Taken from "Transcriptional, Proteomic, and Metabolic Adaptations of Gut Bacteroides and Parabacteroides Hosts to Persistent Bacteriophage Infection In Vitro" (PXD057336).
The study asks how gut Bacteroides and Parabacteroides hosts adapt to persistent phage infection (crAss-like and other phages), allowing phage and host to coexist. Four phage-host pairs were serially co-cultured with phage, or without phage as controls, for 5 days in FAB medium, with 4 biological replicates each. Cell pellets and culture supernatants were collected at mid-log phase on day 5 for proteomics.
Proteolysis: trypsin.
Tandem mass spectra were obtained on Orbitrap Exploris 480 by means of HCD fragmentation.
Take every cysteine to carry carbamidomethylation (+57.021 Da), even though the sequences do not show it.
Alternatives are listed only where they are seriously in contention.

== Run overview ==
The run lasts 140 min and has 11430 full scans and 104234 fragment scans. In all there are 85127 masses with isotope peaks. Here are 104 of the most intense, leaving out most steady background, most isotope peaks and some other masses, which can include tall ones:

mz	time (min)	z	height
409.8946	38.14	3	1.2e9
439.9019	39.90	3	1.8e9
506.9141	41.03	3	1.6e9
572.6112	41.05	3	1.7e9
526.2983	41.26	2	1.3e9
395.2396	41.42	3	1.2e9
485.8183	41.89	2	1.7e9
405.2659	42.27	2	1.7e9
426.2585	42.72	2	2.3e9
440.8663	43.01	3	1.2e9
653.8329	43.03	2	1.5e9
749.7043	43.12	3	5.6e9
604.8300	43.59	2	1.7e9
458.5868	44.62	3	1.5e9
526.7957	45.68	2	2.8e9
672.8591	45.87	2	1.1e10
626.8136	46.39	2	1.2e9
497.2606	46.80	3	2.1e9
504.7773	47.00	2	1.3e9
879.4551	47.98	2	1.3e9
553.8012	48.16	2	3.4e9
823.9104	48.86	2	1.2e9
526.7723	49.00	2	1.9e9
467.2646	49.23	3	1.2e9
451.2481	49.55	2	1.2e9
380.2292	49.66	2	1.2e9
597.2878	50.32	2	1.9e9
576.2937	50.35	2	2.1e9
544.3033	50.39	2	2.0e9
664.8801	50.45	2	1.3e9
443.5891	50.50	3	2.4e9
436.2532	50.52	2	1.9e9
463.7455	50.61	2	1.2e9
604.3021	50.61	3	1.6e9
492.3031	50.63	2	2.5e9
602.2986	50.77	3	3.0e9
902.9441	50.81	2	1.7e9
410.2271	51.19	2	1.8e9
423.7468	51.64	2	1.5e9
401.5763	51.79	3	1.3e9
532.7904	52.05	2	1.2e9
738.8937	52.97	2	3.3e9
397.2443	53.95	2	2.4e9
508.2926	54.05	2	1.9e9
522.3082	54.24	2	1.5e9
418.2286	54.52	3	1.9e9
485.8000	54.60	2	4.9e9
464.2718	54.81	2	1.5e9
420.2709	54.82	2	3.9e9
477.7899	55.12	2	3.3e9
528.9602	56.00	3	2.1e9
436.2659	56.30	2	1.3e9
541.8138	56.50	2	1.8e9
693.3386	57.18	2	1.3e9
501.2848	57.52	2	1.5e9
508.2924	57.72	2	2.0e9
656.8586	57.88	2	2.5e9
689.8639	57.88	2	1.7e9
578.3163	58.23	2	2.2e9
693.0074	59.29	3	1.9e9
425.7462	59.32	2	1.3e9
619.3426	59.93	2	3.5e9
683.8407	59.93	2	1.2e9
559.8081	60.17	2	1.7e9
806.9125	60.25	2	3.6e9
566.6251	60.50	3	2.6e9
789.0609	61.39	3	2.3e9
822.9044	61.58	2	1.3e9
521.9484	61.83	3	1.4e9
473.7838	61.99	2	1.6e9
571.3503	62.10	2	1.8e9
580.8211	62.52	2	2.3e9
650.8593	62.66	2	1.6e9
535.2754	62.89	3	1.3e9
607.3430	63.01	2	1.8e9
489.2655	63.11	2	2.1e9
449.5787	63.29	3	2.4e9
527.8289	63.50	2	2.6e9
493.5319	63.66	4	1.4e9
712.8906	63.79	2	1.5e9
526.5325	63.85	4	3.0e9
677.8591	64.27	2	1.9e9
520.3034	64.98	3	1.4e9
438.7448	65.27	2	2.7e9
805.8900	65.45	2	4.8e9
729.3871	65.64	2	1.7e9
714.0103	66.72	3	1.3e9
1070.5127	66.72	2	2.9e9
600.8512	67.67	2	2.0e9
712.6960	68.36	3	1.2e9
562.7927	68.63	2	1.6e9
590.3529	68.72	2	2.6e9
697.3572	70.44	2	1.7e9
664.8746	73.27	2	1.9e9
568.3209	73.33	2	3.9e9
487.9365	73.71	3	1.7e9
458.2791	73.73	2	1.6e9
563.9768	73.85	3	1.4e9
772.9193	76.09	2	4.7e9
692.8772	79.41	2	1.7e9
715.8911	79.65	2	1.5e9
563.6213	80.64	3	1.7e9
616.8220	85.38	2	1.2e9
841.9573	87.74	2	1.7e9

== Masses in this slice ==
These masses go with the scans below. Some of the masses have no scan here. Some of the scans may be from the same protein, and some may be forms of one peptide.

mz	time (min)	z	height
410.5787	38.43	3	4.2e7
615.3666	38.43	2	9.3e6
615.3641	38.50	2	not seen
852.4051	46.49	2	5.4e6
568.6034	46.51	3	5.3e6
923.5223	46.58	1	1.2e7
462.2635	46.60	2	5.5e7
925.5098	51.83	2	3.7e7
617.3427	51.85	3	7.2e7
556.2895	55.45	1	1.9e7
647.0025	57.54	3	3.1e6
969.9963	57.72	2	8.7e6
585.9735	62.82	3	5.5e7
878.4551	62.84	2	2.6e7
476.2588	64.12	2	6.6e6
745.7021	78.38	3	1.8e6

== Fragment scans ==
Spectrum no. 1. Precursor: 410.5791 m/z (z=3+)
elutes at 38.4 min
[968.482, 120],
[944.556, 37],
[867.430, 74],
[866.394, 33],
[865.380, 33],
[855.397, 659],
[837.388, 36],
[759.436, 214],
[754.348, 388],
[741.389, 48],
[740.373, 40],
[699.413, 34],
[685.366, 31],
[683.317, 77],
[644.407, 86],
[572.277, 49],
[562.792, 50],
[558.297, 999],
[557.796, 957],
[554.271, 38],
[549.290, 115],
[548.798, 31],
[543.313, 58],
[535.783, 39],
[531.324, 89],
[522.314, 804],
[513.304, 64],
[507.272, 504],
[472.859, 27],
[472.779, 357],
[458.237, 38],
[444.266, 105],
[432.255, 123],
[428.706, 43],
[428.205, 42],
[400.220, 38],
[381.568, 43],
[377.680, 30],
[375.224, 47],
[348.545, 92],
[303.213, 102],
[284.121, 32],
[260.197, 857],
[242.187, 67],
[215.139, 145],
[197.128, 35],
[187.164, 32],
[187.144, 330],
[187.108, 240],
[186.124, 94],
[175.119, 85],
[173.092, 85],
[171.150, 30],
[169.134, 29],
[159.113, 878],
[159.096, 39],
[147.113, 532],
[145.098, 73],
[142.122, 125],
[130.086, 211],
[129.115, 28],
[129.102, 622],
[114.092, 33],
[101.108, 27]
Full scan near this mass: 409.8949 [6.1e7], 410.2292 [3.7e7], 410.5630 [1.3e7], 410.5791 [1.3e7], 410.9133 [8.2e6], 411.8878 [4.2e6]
Top hit: SVVGKDLVEKR (confidence 0.99)
From: Glycosyl hydrolase family 109 protein 1 (BILFYP9_04770, A0A6N2XHH7, Bacteroides intestinalis)
Matched peaks: 101.108 = Imm-K; 129.115 = Imm-R; 159.113 = a2; 175.119 = y1; 187.108 = b2; 303.213 = y2; 348.545 = y9+++; 381.568 = y10+++; 400.220 = int. VGKD; 432.255 = y3; 444.266 = y7++; 472.779 = y8++; 522.314 = y9++; 531.324 = y4; 644.407 = y5; 759.436 = y6; 944.556 = y8
Likely interfering peptide: ITAERNPADLK/3 at m/z 409.89, with 147.113 = y1; 215.139 = b2; 260.197 = y2; 375.224 = y3; 543.313 = y5; 685.366 = b6; 968.482 = b9

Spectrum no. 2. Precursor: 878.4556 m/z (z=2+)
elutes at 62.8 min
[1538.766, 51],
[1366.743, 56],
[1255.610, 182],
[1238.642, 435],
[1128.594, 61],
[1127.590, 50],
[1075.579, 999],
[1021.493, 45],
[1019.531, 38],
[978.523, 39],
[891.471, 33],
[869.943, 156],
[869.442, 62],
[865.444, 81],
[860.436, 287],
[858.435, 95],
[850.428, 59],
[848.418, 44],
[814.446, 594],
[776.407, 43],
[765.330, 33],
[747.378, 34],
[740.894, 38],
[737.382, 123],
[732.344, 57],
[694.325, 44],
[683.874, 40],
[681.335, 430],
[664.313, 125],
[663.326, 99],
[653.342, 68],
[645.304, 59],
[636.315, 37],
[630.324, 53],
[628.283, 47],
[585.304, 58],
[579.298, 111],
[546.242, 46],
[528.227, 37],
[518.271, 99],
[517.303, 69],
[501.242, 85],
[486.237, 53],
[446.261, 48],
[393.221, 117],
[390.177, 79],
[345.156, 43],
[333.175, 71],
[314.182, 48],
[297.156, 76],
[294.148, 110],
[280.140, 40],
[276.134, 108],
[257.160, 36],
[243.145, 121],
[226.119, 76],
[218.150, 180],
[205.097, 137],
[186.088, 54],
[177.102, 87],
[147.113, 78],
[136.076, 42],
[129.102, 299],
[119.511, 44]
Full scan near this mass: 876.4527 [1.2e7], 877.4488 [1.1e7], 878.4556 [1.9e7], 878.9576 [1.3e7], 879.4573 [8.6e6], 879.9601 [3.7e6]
Top hit: GFANKYPIQGYALDAK (confidence 0.99)
From: Glycosyl hydrolase family 109 protein 1 (BILFYP9_04770, A0A6N2XHH7, Bacteroides intestinalis)
Matched peaks: 129.102 = y1-H2O; 136.076 = Imm-Y; 147.113 = y1; 177.102 = a2; 186.088 = int. AN; 205.097 = b2; 218.150 = y2; 243.145 = int. NK; 276.134 = b3; 314.182 = int. ANK; 333.175 = y3; 390.177 = b4; 446.261 = y4; 501.242 = b5-NH3; 517.303 = y5; 518.271 = b5; 630.324 = int. PIQGYA; 653.342 = a6; 663.326 = b6-H2O; 664.313 = b6-NH3; 681.335 = b6; 683.874 = y12++; 737.382 = y7; 740.894 = y13++; 776.407 = y14++; 848.418 = y8-NH3; 865.444 = y8; 869.943 = parent-NH3++; 891.471 = b8; 978.523 = y9; 1019.531 = b9; 1075.579 = y10; 1238.642 = y11; 1366.743 = y12; 1538.766 = b14

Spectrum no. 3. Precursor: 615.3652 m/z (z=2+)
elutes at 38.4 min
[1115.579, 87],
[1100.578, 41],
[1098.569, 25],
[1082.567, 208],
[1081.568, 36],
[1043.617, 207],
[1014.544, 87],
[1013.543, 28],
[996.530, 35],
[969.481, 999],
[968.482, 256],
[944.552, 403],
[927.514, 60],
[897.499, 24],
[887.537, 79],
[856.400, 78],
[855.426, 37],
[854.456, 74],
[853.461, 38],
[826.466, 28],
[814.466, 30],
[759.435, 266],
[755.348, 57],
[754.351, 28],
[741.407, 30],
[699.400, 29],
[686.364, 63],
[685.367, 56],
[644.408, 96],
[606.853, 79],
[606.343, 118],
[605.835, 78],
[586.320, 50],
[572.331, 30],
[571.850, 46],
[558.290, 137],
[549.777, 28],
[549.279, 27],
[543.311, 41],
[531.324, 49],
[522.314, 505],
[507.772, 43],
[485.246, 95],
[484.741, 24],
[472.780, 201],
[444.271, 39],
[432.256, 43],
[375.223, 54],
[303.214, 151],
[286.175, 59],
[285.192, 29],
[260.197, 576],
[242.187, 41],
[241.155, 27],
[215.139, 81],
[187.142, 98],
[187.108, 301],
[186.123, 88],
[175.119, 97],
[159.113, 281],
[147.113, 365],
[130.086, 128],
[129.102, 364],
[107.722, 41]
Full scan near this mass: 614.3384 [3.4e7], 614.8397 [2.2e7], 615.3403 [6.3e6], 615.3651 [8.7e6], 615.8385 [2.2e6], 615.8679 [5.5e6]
The same neutral mass as scan 1, at another charge and at about the same time. Shared peaks include that scan's y3, y4, y5, y6, y7++, y8, y8++ and y9++.
Top hit: SVVGKDLVEKR (confidence 0.99)
From: Glycosyl hydrolase family 109 protein 1 (BILFYP9_04770, A0A6N2XHH7, Bacteroides intestinalis)
Matched peaks: 159.113 = a2; 175.119 = y1; 187.108 = b2; 285.192 = int. VGK; 286.175 = b3; 303.214 = y2; 432.256 = y3; 444.271 = y7++; 472.780 = y8++; 522.314 = y9++; 531.324 = y4; 571.850 = y10++; 586.320 = b6; 606.853 = parent-NH3++; 644.408 = y5; 699.400 = b7; 759.435 = y6; 887.537 = y7; 927.514 = b9; 944.552 = y8; 1043.617 = y9
Likely interfering peptide: ITAERNPADLK/2 at m/z 614.34, with 147.113 = y1; 215.139 = b2; 260.197 = y2; 375.223 = y3; 543.311 = y5; 685.367 = b6; 968.482 = b9; 1013.543 = y9; 1081.568 = b10

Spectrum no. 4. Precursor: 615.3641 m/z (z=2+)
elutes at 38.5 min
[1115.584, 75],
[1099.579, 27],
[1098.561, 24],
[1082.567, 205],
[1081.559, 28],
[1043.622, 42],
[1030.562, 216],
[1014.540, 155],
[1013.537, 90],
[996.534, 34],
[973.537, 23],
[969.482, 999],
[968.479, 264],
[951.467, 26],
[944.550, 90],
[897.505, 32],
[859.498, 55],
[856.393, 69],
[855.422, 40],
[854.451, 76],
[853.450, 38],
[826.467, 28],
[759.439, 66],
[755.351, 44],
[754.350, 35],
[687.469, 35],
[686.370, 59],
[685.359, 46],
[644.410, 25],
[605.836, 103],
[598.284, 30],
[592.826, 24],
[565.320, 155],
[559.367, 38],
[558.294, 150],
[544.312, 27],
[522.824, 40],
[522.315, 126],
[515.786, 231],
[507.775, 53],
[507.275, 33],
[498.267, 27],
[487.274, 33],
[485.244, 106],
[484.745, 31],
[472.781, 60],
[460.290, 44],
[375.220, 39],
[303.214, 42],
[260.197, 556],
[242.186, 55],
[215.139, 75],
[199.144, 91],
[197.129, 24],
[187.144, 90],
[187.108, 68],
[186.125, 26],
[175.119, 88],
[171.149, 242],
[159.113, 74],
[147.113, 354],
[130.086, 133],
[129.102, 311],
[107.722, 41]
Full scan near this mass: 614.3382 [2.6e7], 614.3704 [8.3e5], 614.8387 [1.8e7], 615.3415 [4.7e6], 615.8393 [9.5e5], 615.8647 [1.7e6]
The same neutral mass as scan 1, at another charge and at about the same time. Recurring here: scan 1's b2, y1, y2, y5, y6, y8, y8++ and y9++.
Top hit: SVVGKDLVEKR (confidence 0.90)
From: Glycosyl hydrolase family 109 protein 1 (BILFYP9_04770, A0A6N2XHH7, Bacteroides intestinalis)
Matched peaks: 159.113 = a2; 175.119 = y1; 187.108 = b2; 303.214 = y2; 472.781 = y8++; 522.315 = y9++; 644.410 = y5; 759.439 = y6; 944.550 = y8; 1043.622 = y9
Likely interfering peptide: ITAERNPADLK/2 at m/z 614.34, with 147.113 = y1; 215.139 = b2; 260.197 = y2; 685.359 = b6; 853.450 = b8; 968.479 = b9; 1013.537 = y9; 1081.559 = b10

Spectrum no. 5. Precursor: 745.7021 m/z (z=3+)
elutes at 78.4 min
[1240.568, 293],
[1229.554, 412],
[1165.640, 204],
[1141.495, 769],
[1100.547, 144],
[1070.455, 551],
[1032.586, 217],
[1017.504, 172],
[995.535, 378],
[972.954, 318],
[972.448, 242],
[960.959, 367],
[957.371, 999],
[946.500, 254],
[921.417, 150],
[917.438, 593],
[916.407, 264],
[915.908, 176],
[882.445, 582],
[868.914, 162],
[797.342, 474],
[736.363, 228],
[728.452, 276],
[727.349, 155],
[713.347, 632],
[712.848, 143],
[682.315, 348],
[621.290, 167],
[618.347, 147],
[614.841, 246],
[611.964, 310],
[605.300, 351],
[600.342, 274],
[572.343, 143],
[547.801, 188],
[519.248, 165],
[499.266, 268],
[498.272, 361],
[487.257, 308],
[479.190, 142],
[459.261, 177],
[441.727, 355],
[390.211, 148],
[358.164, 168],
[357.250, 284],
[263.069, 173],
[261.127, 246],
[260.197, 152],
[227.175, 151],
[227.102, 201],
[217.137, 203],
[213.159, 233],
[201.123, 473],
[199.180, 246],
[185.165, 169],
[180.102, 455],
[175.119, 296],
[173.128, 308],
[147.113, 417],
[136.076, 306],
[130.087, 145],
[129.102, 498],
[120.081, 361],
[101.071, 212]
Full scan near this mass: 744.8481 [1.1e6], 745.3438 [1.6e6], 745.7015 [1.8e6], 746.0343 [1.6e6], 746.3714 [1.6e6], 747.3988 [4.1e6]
Top hit: FTHIPGTQIVALCDYEQSR (confidence 0.99)
From: Glycosyl hydrolase family 109 protein 1 (BILFYP9_04770, A0A6N2XHH7, Bacteroides intestinalis)
Matched peaks: 101.071 = Imm-Q; 120.081 = Imm-F; 136.076 = Imm-Y; 175.119 = y1; 390.211 = y3; 441.727 = b8++; 479.190 = y7++; 498.272 = b9++; 499.266 = b4; 519.248 = y4; 547.801 = b10++; 682.315 = y5; 797.342 = y6; 868.914 = y15++; 882.445 = b8; 957.371 = y7; 995.535 = b9; 1070.455 = y8; 1141.495 = y9; 1165.640 = b11; 1240.568 = y10

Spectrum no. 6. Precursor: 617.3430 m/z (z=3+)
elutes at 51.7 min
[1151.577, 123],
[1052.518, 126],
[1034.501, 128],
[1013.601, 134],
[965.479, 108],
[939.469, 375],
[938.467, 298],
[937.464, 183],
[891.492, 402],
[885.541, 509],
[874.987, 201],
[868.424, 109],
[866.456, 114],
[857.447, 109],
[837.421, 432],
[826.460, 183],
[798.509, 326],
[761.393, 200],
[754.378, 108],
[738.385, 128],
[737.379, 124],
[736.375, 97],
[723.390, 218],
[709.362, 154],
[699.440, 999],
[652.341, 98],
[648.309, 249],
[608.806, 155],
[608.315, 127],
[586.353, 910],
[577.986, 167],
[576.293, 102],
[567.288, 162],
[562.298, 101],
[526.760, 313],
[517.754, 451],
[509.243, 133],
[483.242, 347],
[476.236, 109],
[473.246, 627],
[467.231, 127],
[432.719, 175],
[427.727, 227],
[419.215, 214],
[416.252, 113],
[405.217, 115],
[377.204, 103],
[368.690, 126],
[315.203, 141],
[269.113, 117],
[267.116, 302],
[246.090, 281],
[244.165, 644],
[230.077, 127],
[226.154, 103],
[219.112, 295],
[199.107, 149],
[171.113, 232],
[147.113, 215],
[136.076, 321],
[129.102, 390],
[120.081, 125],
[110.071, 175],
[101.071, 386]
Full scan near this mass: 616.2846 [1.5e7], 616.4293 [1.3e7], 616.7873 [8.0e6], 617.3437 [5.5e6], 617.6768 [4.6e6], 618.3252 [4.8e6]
Top hit: TPERPAGQQSVIGLTAPK (confidence 0.99)
From: Glycosyl hydrolase family 109 protein 1 (BILFYP9_04770, A0A6N2XHH7, Bacteroides intestinalis)
Matched peaks: 101.071 = Imm-Q; 129.102 = y1-H2O; 147.113 = y1; 171.113 = a2; 199.107 = b2; 226.154 = y2-H2O; 244.165 = y2; 315.203 = y3; 416.252 = y4; 419.215 = b8++; 483.242 = b9++; 517.754 = b10-H2O++; 526.760 = b10++; 567.288 = b11-H2O++; 576.293 = b11++; 586.353 = y6; 608.315 = int. PERPAG; 652.341 = b6; 699.440 = y7; 709.362 = b7; 798.509 = y8; 826.460 = y16++; 837.421 = b8; 874.987 = y17++; 885.541 = y9; 965.479 = b9; 1013.601 = y10; 1034.501 = b10-H2O; 1052.518 = b10; 1151.577 = b11

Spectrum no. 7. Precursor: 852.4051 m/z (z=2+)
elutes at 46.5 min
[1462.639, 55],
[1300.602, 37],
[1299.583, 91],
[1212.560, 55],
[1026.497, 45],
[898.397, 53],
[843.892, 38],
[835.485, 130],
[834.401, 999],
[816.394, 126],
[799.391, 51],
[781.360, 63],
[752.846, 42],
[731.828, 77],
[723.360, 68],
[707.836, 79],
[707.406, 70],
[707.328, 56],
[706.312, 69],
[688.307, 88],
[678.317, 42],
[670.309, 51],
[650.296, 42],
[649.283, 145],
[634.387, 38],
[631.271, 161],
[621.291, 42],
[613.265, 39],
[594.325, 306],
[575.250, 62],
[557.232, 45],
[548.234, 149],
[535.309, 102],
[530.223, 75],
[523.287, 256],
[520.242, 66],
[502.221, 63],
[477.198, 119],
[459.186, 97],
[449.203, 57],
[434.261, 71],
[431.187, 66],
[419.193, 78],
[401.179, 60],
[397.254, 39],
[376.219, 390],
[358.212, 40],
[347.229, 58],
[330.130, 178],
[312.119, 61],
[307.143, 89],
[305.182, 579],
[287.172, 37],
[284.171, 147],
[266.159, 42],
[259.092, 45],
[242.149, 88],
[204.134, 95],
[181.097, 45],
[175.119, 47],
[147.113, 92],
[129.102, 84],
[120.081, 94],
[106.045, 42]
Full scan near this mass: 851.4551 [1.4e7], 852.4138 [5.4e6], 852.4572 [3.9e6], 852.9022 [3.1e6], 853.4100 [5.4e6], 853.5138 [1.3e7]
Top hit: AAVYSGEKGYEELCK (confidence 0.90)
From: Glycosyl hydrolase family 109 protein 1 (BILFYP9_04770, A0A6N2XHH7, Bacteroides intestinalis)
Matched peaks: 129.102 = y1-H2O; 147.113 = y1; 242.149 = b3; 307.143 = y2; 650.296 = y11++; 678.317 = b7; 731.828 = y12++; 781.360 = y13++; 843.892 = parent-NH3++; 898.397 = y7; 1026.497 = b10; 1212.560 = y10; 1299.583 = y11; 1462.639 = y12

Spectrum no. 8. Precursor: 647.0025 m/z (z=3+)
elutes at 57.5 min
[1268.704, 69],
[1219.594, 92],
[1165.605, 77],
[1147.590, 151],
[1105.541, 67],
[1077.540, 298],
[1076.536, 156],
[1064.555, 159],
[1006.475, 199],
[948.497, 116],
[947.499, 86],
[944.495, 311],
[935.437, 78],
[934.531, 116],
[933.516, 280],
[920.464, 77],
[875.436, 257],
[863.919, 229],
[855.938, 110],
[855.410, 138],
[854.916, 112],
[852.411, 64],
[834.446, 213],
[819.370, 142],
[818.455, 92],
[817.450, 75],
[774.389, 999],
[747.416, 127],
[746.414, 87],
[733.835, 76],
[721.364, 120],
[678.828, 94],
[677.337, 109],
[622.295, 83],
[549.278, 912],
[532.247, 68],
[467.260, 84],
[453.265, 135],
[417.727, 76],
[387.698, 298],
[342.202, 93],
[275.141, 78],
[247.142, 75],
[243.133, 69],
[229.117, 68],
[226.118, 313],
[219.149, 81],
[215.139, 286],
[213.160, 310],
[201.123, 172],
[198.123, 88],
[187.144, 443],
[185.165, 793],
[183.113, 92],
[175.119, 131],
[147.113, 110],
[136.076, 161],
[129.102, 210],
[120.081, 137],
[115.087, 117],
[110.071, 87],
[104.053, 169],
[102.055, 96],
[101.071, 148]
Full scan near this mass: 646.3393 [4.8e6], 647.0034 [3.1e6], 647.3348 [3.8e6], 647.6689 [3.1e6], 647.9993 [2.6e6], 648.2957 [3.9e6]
Top hit: VIEIQHNVMTPQPYNR (confidence 0.99)
From: Glycosyl hydrolase family 109 protein 1 (BILFYP9_04770, A0A6N2XHH7, Bacteroides intestinalis)
Matched peaks: 101.071 = Imm-Q; 102.055 = Imm-E; 104.053 = Imm-M; 110.071 = Imm-H; 136.076 = Imm-Y; 175.119 = y1; 185.165 = a2; 198.123 = int. PQ-CO; 213.160 = b2; 215.139 = int. IE-CO; 226.118 = int. PQ; 243.133 = int. IE; 275.141 = y4++; 342.202 = b3; 387.698 = y6++; 417.727 = b7++; 467.260 = b8++; 532.247 = y4-NH3; 549.278 = y4; 677.337 = y5; 678.828 = y11++; 774.389 = y6; 834.446 = b7; 854.916 = y14-H2O++; 855.410 = y14-NH3++; 863.919 = y14++; 875.436 = y7; 920.464 = y15++; 933.516 = b8; 1006.475 = y8; 1064.555 = b9; 1105.541 = y9; 1147.590 = b10-H2O; 1165.605 = b10; 1219.594 = y10

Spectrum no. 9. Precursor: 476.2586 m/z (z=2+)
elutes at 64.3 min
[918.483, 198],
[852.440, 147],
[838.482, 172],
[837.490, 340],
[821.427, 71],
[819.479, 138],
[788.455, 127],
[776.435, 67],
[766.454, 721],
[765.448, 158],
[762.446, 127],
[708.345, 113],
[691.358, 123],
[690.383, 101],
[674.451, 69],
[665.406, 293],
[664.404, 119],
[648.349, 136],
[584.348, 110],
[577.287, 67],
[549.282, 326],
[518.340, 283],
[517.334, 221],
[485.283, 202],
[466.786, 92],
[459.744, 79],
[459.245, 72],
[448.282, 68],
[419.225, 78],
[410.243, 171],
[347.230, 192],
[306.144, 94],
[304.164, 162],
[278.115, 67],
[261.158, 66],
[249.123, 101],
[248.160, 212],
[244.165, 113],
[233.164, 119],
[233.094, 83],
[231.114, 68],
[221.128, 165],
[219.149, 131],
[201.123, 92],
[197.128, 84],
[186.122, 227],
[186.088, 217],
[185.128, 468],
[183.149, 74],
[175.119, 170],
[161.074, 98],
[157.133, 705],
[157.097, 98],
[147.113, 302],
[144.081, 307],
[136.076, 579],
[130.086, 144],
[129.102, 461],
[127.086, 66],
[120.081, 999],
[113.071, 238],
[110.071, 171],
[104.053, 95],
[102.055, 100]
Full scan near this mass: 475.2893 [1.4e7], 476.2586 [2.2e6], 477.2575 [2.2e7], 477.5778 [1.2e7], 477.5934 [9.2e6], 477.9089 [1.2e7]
Top hit: VGFVGLGM(ox)R (confidence 0.99)
From: Glycosyl hydrolase family 109 protein 1 (BILFYP9_04770, A0A6N2XHH7, Bacteroides intestinalis)
Matched peaks: 104.053 = Imm-M; 120.081 = Imm-F; 129.102 = a2; 157.097 = b2; 175.119 = y1; 304.164 = b3; 485.283 = y5-CH4SO; 549.282 = y5; 584.348 = y6-CH4SO; 648.349 = y6; 852.440 = y8
Likely interfering peptide: LATFGIVTK/2 at m/z 475.29, with 147.113 = y1; 185.128 = b2; 248.160 = y2; 347.230 = y3; 517.334 = y5; 664.404 = y6; 765.448 = y7

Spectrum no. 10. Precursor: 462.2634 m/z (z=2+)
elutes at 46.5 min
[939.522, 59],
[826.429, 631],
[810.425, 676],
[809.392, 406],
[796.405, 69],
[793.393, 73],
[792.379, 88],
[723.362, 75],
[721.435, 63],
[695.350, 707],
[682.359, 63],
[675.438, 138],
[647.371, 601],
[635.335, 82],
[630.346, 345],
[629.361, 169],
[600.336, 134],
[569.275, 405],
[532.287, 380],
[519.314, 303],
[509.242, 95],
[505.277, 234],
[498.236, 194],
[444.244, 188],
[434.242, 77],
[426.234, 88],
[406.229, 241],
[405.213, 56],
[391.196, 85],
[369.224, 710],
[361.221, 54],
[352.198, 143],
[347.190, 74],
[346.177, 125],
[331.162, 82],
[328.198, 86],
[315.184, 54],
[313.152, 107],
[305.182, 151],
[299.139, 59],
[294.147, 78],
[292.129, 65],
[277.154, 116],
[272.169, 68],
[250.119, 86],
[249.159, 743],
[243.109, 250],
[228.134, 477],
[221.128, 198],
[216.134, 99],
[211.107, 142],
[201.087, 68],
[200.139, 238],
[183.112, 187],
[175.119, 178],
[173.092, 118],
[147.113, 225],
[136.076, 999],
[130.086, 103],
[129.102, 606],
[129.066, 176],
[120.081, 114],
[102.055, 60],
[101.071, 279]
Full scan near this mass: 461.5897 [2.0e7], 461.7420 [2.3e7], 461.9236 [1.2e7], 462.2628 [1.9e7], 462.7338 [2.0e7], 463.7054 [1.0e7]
Top hit: LYQLTGTK (confidence 0.99)
From: Glycosyl hydrolase family 109 protein 1 (BILFYP9_04770, A0A6N2XHH7, Bacteroides intestinalis)
Matched peaks: 101.071 = Imm-Q; 129.102 = y1-H2O; 130.086 = y1-NH3; 136.076 = Imm-Y; 147.113 = y1; 249.159 = a2; 277.154 = b2; 305.182 = y3; 315.184 = y6-H2O++; 405.213 = b3; 406.229 = y4; 519.314 = y5; 629.361 = y6-H2O; 630.346 = y6-NH3; 647.371 = y6
Likely interfering peptide: INYYPPR/2 at m/z 461.74, with 175.119 = y1; 228.134 = b2; 369.224 = y3; 391.196 = b3; 532.287 = y4; 695.350 = y5; 809.392 = y6

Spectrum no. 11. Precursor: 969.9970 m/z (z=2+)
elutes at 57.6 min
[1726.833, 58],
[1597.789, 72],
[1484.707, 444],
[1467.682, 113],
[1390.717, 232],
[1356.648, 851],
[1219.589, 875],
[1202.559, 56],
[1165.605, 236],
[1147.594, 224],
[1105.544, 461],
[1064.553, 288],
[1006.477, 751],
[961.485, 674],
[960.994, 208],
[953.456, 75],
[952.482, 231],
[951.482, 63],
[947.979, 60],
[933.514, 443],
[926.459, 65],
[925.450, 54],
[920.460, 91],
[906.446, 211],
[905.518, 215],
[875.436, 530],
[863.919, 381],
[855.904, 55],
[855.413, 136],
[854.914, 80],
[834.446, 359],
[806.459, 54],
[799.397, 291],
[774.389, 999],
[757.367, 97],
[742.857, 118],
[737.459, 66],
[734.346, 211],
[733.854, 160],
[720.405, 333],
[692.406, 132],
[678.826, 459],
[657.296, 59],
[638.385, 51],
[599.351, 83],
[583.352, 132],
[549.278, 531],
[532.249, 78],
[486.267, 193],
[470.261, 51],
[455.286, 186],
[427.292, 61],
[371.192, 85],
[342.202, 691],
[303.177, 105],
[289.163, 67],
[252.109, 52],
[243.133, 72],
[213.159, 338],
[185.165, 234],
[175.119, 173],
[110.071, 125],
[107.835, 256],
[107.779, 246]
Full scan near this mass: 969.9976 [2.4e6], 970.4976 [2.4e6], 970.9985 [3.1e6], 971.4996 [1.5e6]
The same neutral mass as scan 8, at another charge and at about the same time. The peaks in common include scan 8's y6, y7, y8, y9, y10, y11++, y14++ and y15++.
Top hit: VIEIQHNVMTPQPYNR (confidence 0.99)
From: Glycosyl hydrolase family 109 protein 1 (BILFYP9_04770, A0A6N2XHH7, Bacteroides intestinalis)
Matched peaks: 110.071 = Imm-H; 175.119 = y1; 185.165 = a2; 213.159 = b2; 243.133 = int. IE; 252.109 = int. HN; 289.163 = y2; 342.202 = b3; 371.192 = int. EIQ; 427.292 = a4; 455.286 = b4; 532.249 = y4-NH3; 549.278 = y4; 678.826 = y11++; 692.406 = a6; 720.405 = b6; 733.854 = y12-H2O++; 734.346 = y12-NH3++; 742.857 = y12++; 757.367 = y6-NH3; 774.389 = y6; 799.397 = y13++; 834.446 = b7; 854.914 = y14-H2O++; 855.413 = y14-NH3++; 863.919 = y14++; 875.436 = y7; 905.518 = a8; 920.460 = y15++; 933.514 = b8; 960.994 = parent-H2O++; 961.485 = parent-NH3++; 1006.477 = y8; 1064.553 = b9; 1105.544 = y9; 1147.594 = b10-H2O; 1165.605 = b10; 1202.559 = y10-NH3; 1219.589 = y10; 1356.648 = y11; 1390.717 = b12; 1467.682 = y12-NH3; 1484.707 = y12; 1597.789 = y13; 1726.833 = y14

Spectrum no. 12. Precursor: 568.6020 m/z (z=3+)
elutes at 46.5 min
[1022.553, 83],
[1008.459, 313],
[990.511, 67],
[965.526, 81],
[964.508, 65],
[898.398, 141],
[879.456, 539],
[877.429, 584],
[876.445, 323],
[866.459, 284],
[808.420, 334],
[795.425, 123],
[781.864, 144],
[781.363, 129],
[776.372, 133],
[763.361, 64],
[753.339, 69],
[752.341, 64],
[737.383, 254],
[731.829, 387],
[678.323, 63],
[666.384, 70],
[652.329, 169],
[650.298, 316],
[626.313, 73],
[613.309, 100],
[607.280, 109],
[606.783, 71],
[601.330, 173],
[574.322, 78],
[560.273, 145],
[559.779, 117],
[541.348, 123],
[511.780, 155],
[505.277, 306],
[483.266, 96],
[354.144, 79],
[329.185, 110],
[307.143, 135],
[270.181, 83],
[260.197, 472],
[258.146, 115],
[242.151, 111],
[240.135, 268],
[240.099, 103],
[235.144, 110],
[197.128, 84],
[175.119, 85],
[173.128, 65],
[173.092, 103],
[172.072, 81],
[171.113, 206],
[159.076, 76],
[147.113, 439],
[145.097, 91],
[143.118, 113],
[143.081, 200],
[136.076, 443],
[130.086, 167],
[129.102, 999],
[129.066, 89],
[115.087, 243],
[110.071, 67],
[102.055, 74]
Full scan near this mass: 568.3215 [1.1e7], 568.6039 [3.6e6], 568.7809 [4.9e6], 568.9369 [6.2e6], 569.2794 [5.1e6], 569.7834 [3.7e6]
The same neutral mass as scan 7, in a different charge state and at about the same time. The peaks in common include scan 7's b3, y1, y2, y7, y11++, y12++ and y13++.
Top hit: AAVYSGEKGYEELCK (confidence 0.99)
From: Glycosyl hydrolase family 109 protein 1 (BILFYP9_04770, A0A6N2XHH7, Bacteroides intestinalis)
Matched peaks: 102.055 = Imm-E; 115.087 = a2; 129.102 = y1-H2O; 130.086 = y1-NH3; 136.076 = Imm-Y; 143.081 = b2; 147.113 = y1; 242.151 = b3; 307.143 = y2; 606.783 = y10++; 650.298 = y11++; 731.829 = y12++; 781.363 = y13++; 781.864 = y13++ 13C; 898.398 = y7
Likely interfering peptide: LGVAEKYDIK/2 at m/z 568.32, with 171.113 = b2; 260.197 = y2; 270.181 = b3; 666.384 = y5; 795.425 = y6; 866.459 = y7; 876.445 = b8; 965.526 = y8; 1022.553 = y9

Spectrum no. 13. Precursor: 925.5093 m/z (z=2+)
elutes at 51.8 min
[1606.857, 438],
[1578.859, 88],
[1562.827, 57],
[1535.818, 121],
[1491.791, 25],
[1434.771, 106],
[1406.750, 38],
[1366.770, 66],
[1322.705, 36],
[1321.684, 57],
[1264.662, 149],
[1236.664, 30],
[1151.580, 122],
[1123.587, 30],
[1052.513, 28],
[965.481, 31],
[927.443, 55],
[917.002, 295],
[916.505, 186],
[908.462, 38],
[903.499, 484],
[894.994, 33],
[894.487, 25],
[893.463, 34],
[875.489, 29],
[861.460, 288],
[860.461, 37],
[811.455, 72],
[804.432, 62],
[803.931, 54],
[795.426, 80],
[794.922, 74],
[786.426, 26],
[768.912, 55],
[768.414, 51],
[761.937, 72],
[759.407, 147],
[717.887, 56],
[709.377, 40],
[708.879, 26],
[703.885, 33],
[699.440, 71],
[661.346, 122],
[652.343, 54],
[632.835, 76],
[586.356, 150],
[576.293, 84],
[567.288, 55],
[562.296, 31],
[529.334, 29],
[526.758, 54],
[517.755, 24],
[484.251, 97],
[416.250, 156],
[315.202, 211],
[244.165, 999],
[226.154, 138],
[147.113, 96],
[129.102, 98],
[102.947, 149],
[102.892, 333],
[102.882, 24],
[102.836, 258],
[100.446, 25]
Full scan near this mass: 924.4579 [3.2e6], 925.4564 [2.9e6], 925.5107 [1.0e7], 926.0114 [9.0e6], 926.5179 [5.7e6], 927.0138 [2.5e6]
Same neutral mass as scan 6, at another charge and at about the same time. Shared peaks include scan 6's b11, b11++, y1, y2, y3, y4, y6 and y7.
Top hit: TPERPAGQQSVIGLTAPK (confidence 0.99)
From: Glycosyl hydrolase family 109 protein 1 (BILFYP9_04770, A0A6N2XHH7, Bacteroides intestinalis)
Matched peaks: 129.102 = y1-H2O; 147.113 = y1; 226.154 = y2-H2O; 244.165 = y2; 315.202 = y3; 416.250 = y4; 484.251 = b4; 517.755 = b10-H2O++; 526.758 = b10++; 529.334 = y5; 567.288 = b11-H2O++; 576.293 = b11++; 586.356 = y6; 632.835 = b12++; 652.343 = b6; 661.346 = b13++; 699.440 = y7; 708.879 = b14-H2O++; 709.377 = b14-H2O++ 13C; 717.887 = b14++; 759.407 = b15-H2O++; 761.937 = y15++; 768.414 = b15++; 768.912 = b15++ 13C; 794.922 = b16-H2O++; 795.426 = b16-H2O++ 13C; 803.931 = b16++; 804.432 = b16++ 13C; 916.505 = parent-H2O++; 917.002 = parent-NH3++; 965.481 = b9; 1052.513 = b10; 1123.587 = a11; 1151.580 = b11; 1236.664 = a12; 1264.662 = b12; 1321.684 = b13; 1366.770 = y14; 1434.771 = b14; 1535.818 = b15; 1578.859 = a16; 1606.857 = b16

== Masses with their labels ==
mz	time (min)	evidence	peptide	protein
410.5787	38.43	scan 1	SVVGKDLVEKR	Glycosyl hydrolase family 109 protein 1 (A0A6N2XHH7)
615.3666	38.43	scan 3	SVVGKDLVEKR	Glycosyl hydrolase family 109 protein 1 (A0A6N2XHH7)
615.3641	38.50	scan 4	SVVGKDLVEKR	Glycosyl hydrolase family 109 protein 1 (A0A6N2XHH7)
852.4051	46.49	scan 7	AAVYSGEKGYEELCK	Glycosyl hydrolase family 109 protein 1 (A0A6N2XHH7)
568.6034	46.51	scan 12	AAVYSGEKGYEELCK	Glycosyl hydrolase family 109 protein 1 (A0A6N2XHH7)
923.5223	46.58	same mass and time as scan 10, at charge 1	LYQLTGTK	Glycosyl hydrolase family 109 protein 1 (A0A6N2XHH7)
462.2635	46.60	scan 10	LYQLTGTK	Glycosyl hydrolase family 109 protein 1 (A0A6N2XHH7)
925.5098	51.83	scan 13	TPERPAGQQSVIGLTAPK	Glycosyl hydrolase family 109 protein 1 (A0A6N2XHH7)
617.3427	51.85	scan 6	TPERPAGQQSVIGLTAPK	Glycosyl hydrolase family 109 protein 1 (A0A6N2XHH7)
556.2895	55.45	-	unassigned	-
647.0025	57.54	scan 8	VIEIQHNVMTPQPYNR	Glycosyl hydrolase family 109 protein 1 (A0A6N2XHH7)
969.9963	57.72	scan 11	VIEIQHNVMTPQPYNR	Glycosyl hydrolase family 109 protein 1 (A0A6N2XHH7)
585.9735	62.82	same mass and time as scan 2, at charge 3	GFANKYPIQGYALDAK	Glycosyl hydrolase family 109 protein 1 (A0A6N2XHH7)
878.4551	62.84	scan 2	GFANKYPIQGYALDAK	Glycosyl hydrolase family 109 protein 1 (A0A6N2XHH7)
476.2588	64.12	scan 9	VGFVGLGM(ox)R	Glycosyl hydrolase family 109 protein 1 (A0A6N2XHH7)
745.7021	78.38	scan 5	FTHIPGTQIVALCDYEQSR	Glycosyl hydrolase family 109 protein 1 (A0A6N2XHH7)

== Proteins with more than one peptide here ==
- Scans 1, 2, 3, 4, 5, 6, 7, 8, 9, 10, 11, 12 and 13: 8 peptides of Glycosyl hydrolase family 109 protein 1 (BILFYP9_04770, A0A6N2XHH7, Bacteroides intestinalis). These scans cover residues 45-62, 68-76, 84-102, 118-132, 288-298 and 323-362 of its 510 residues.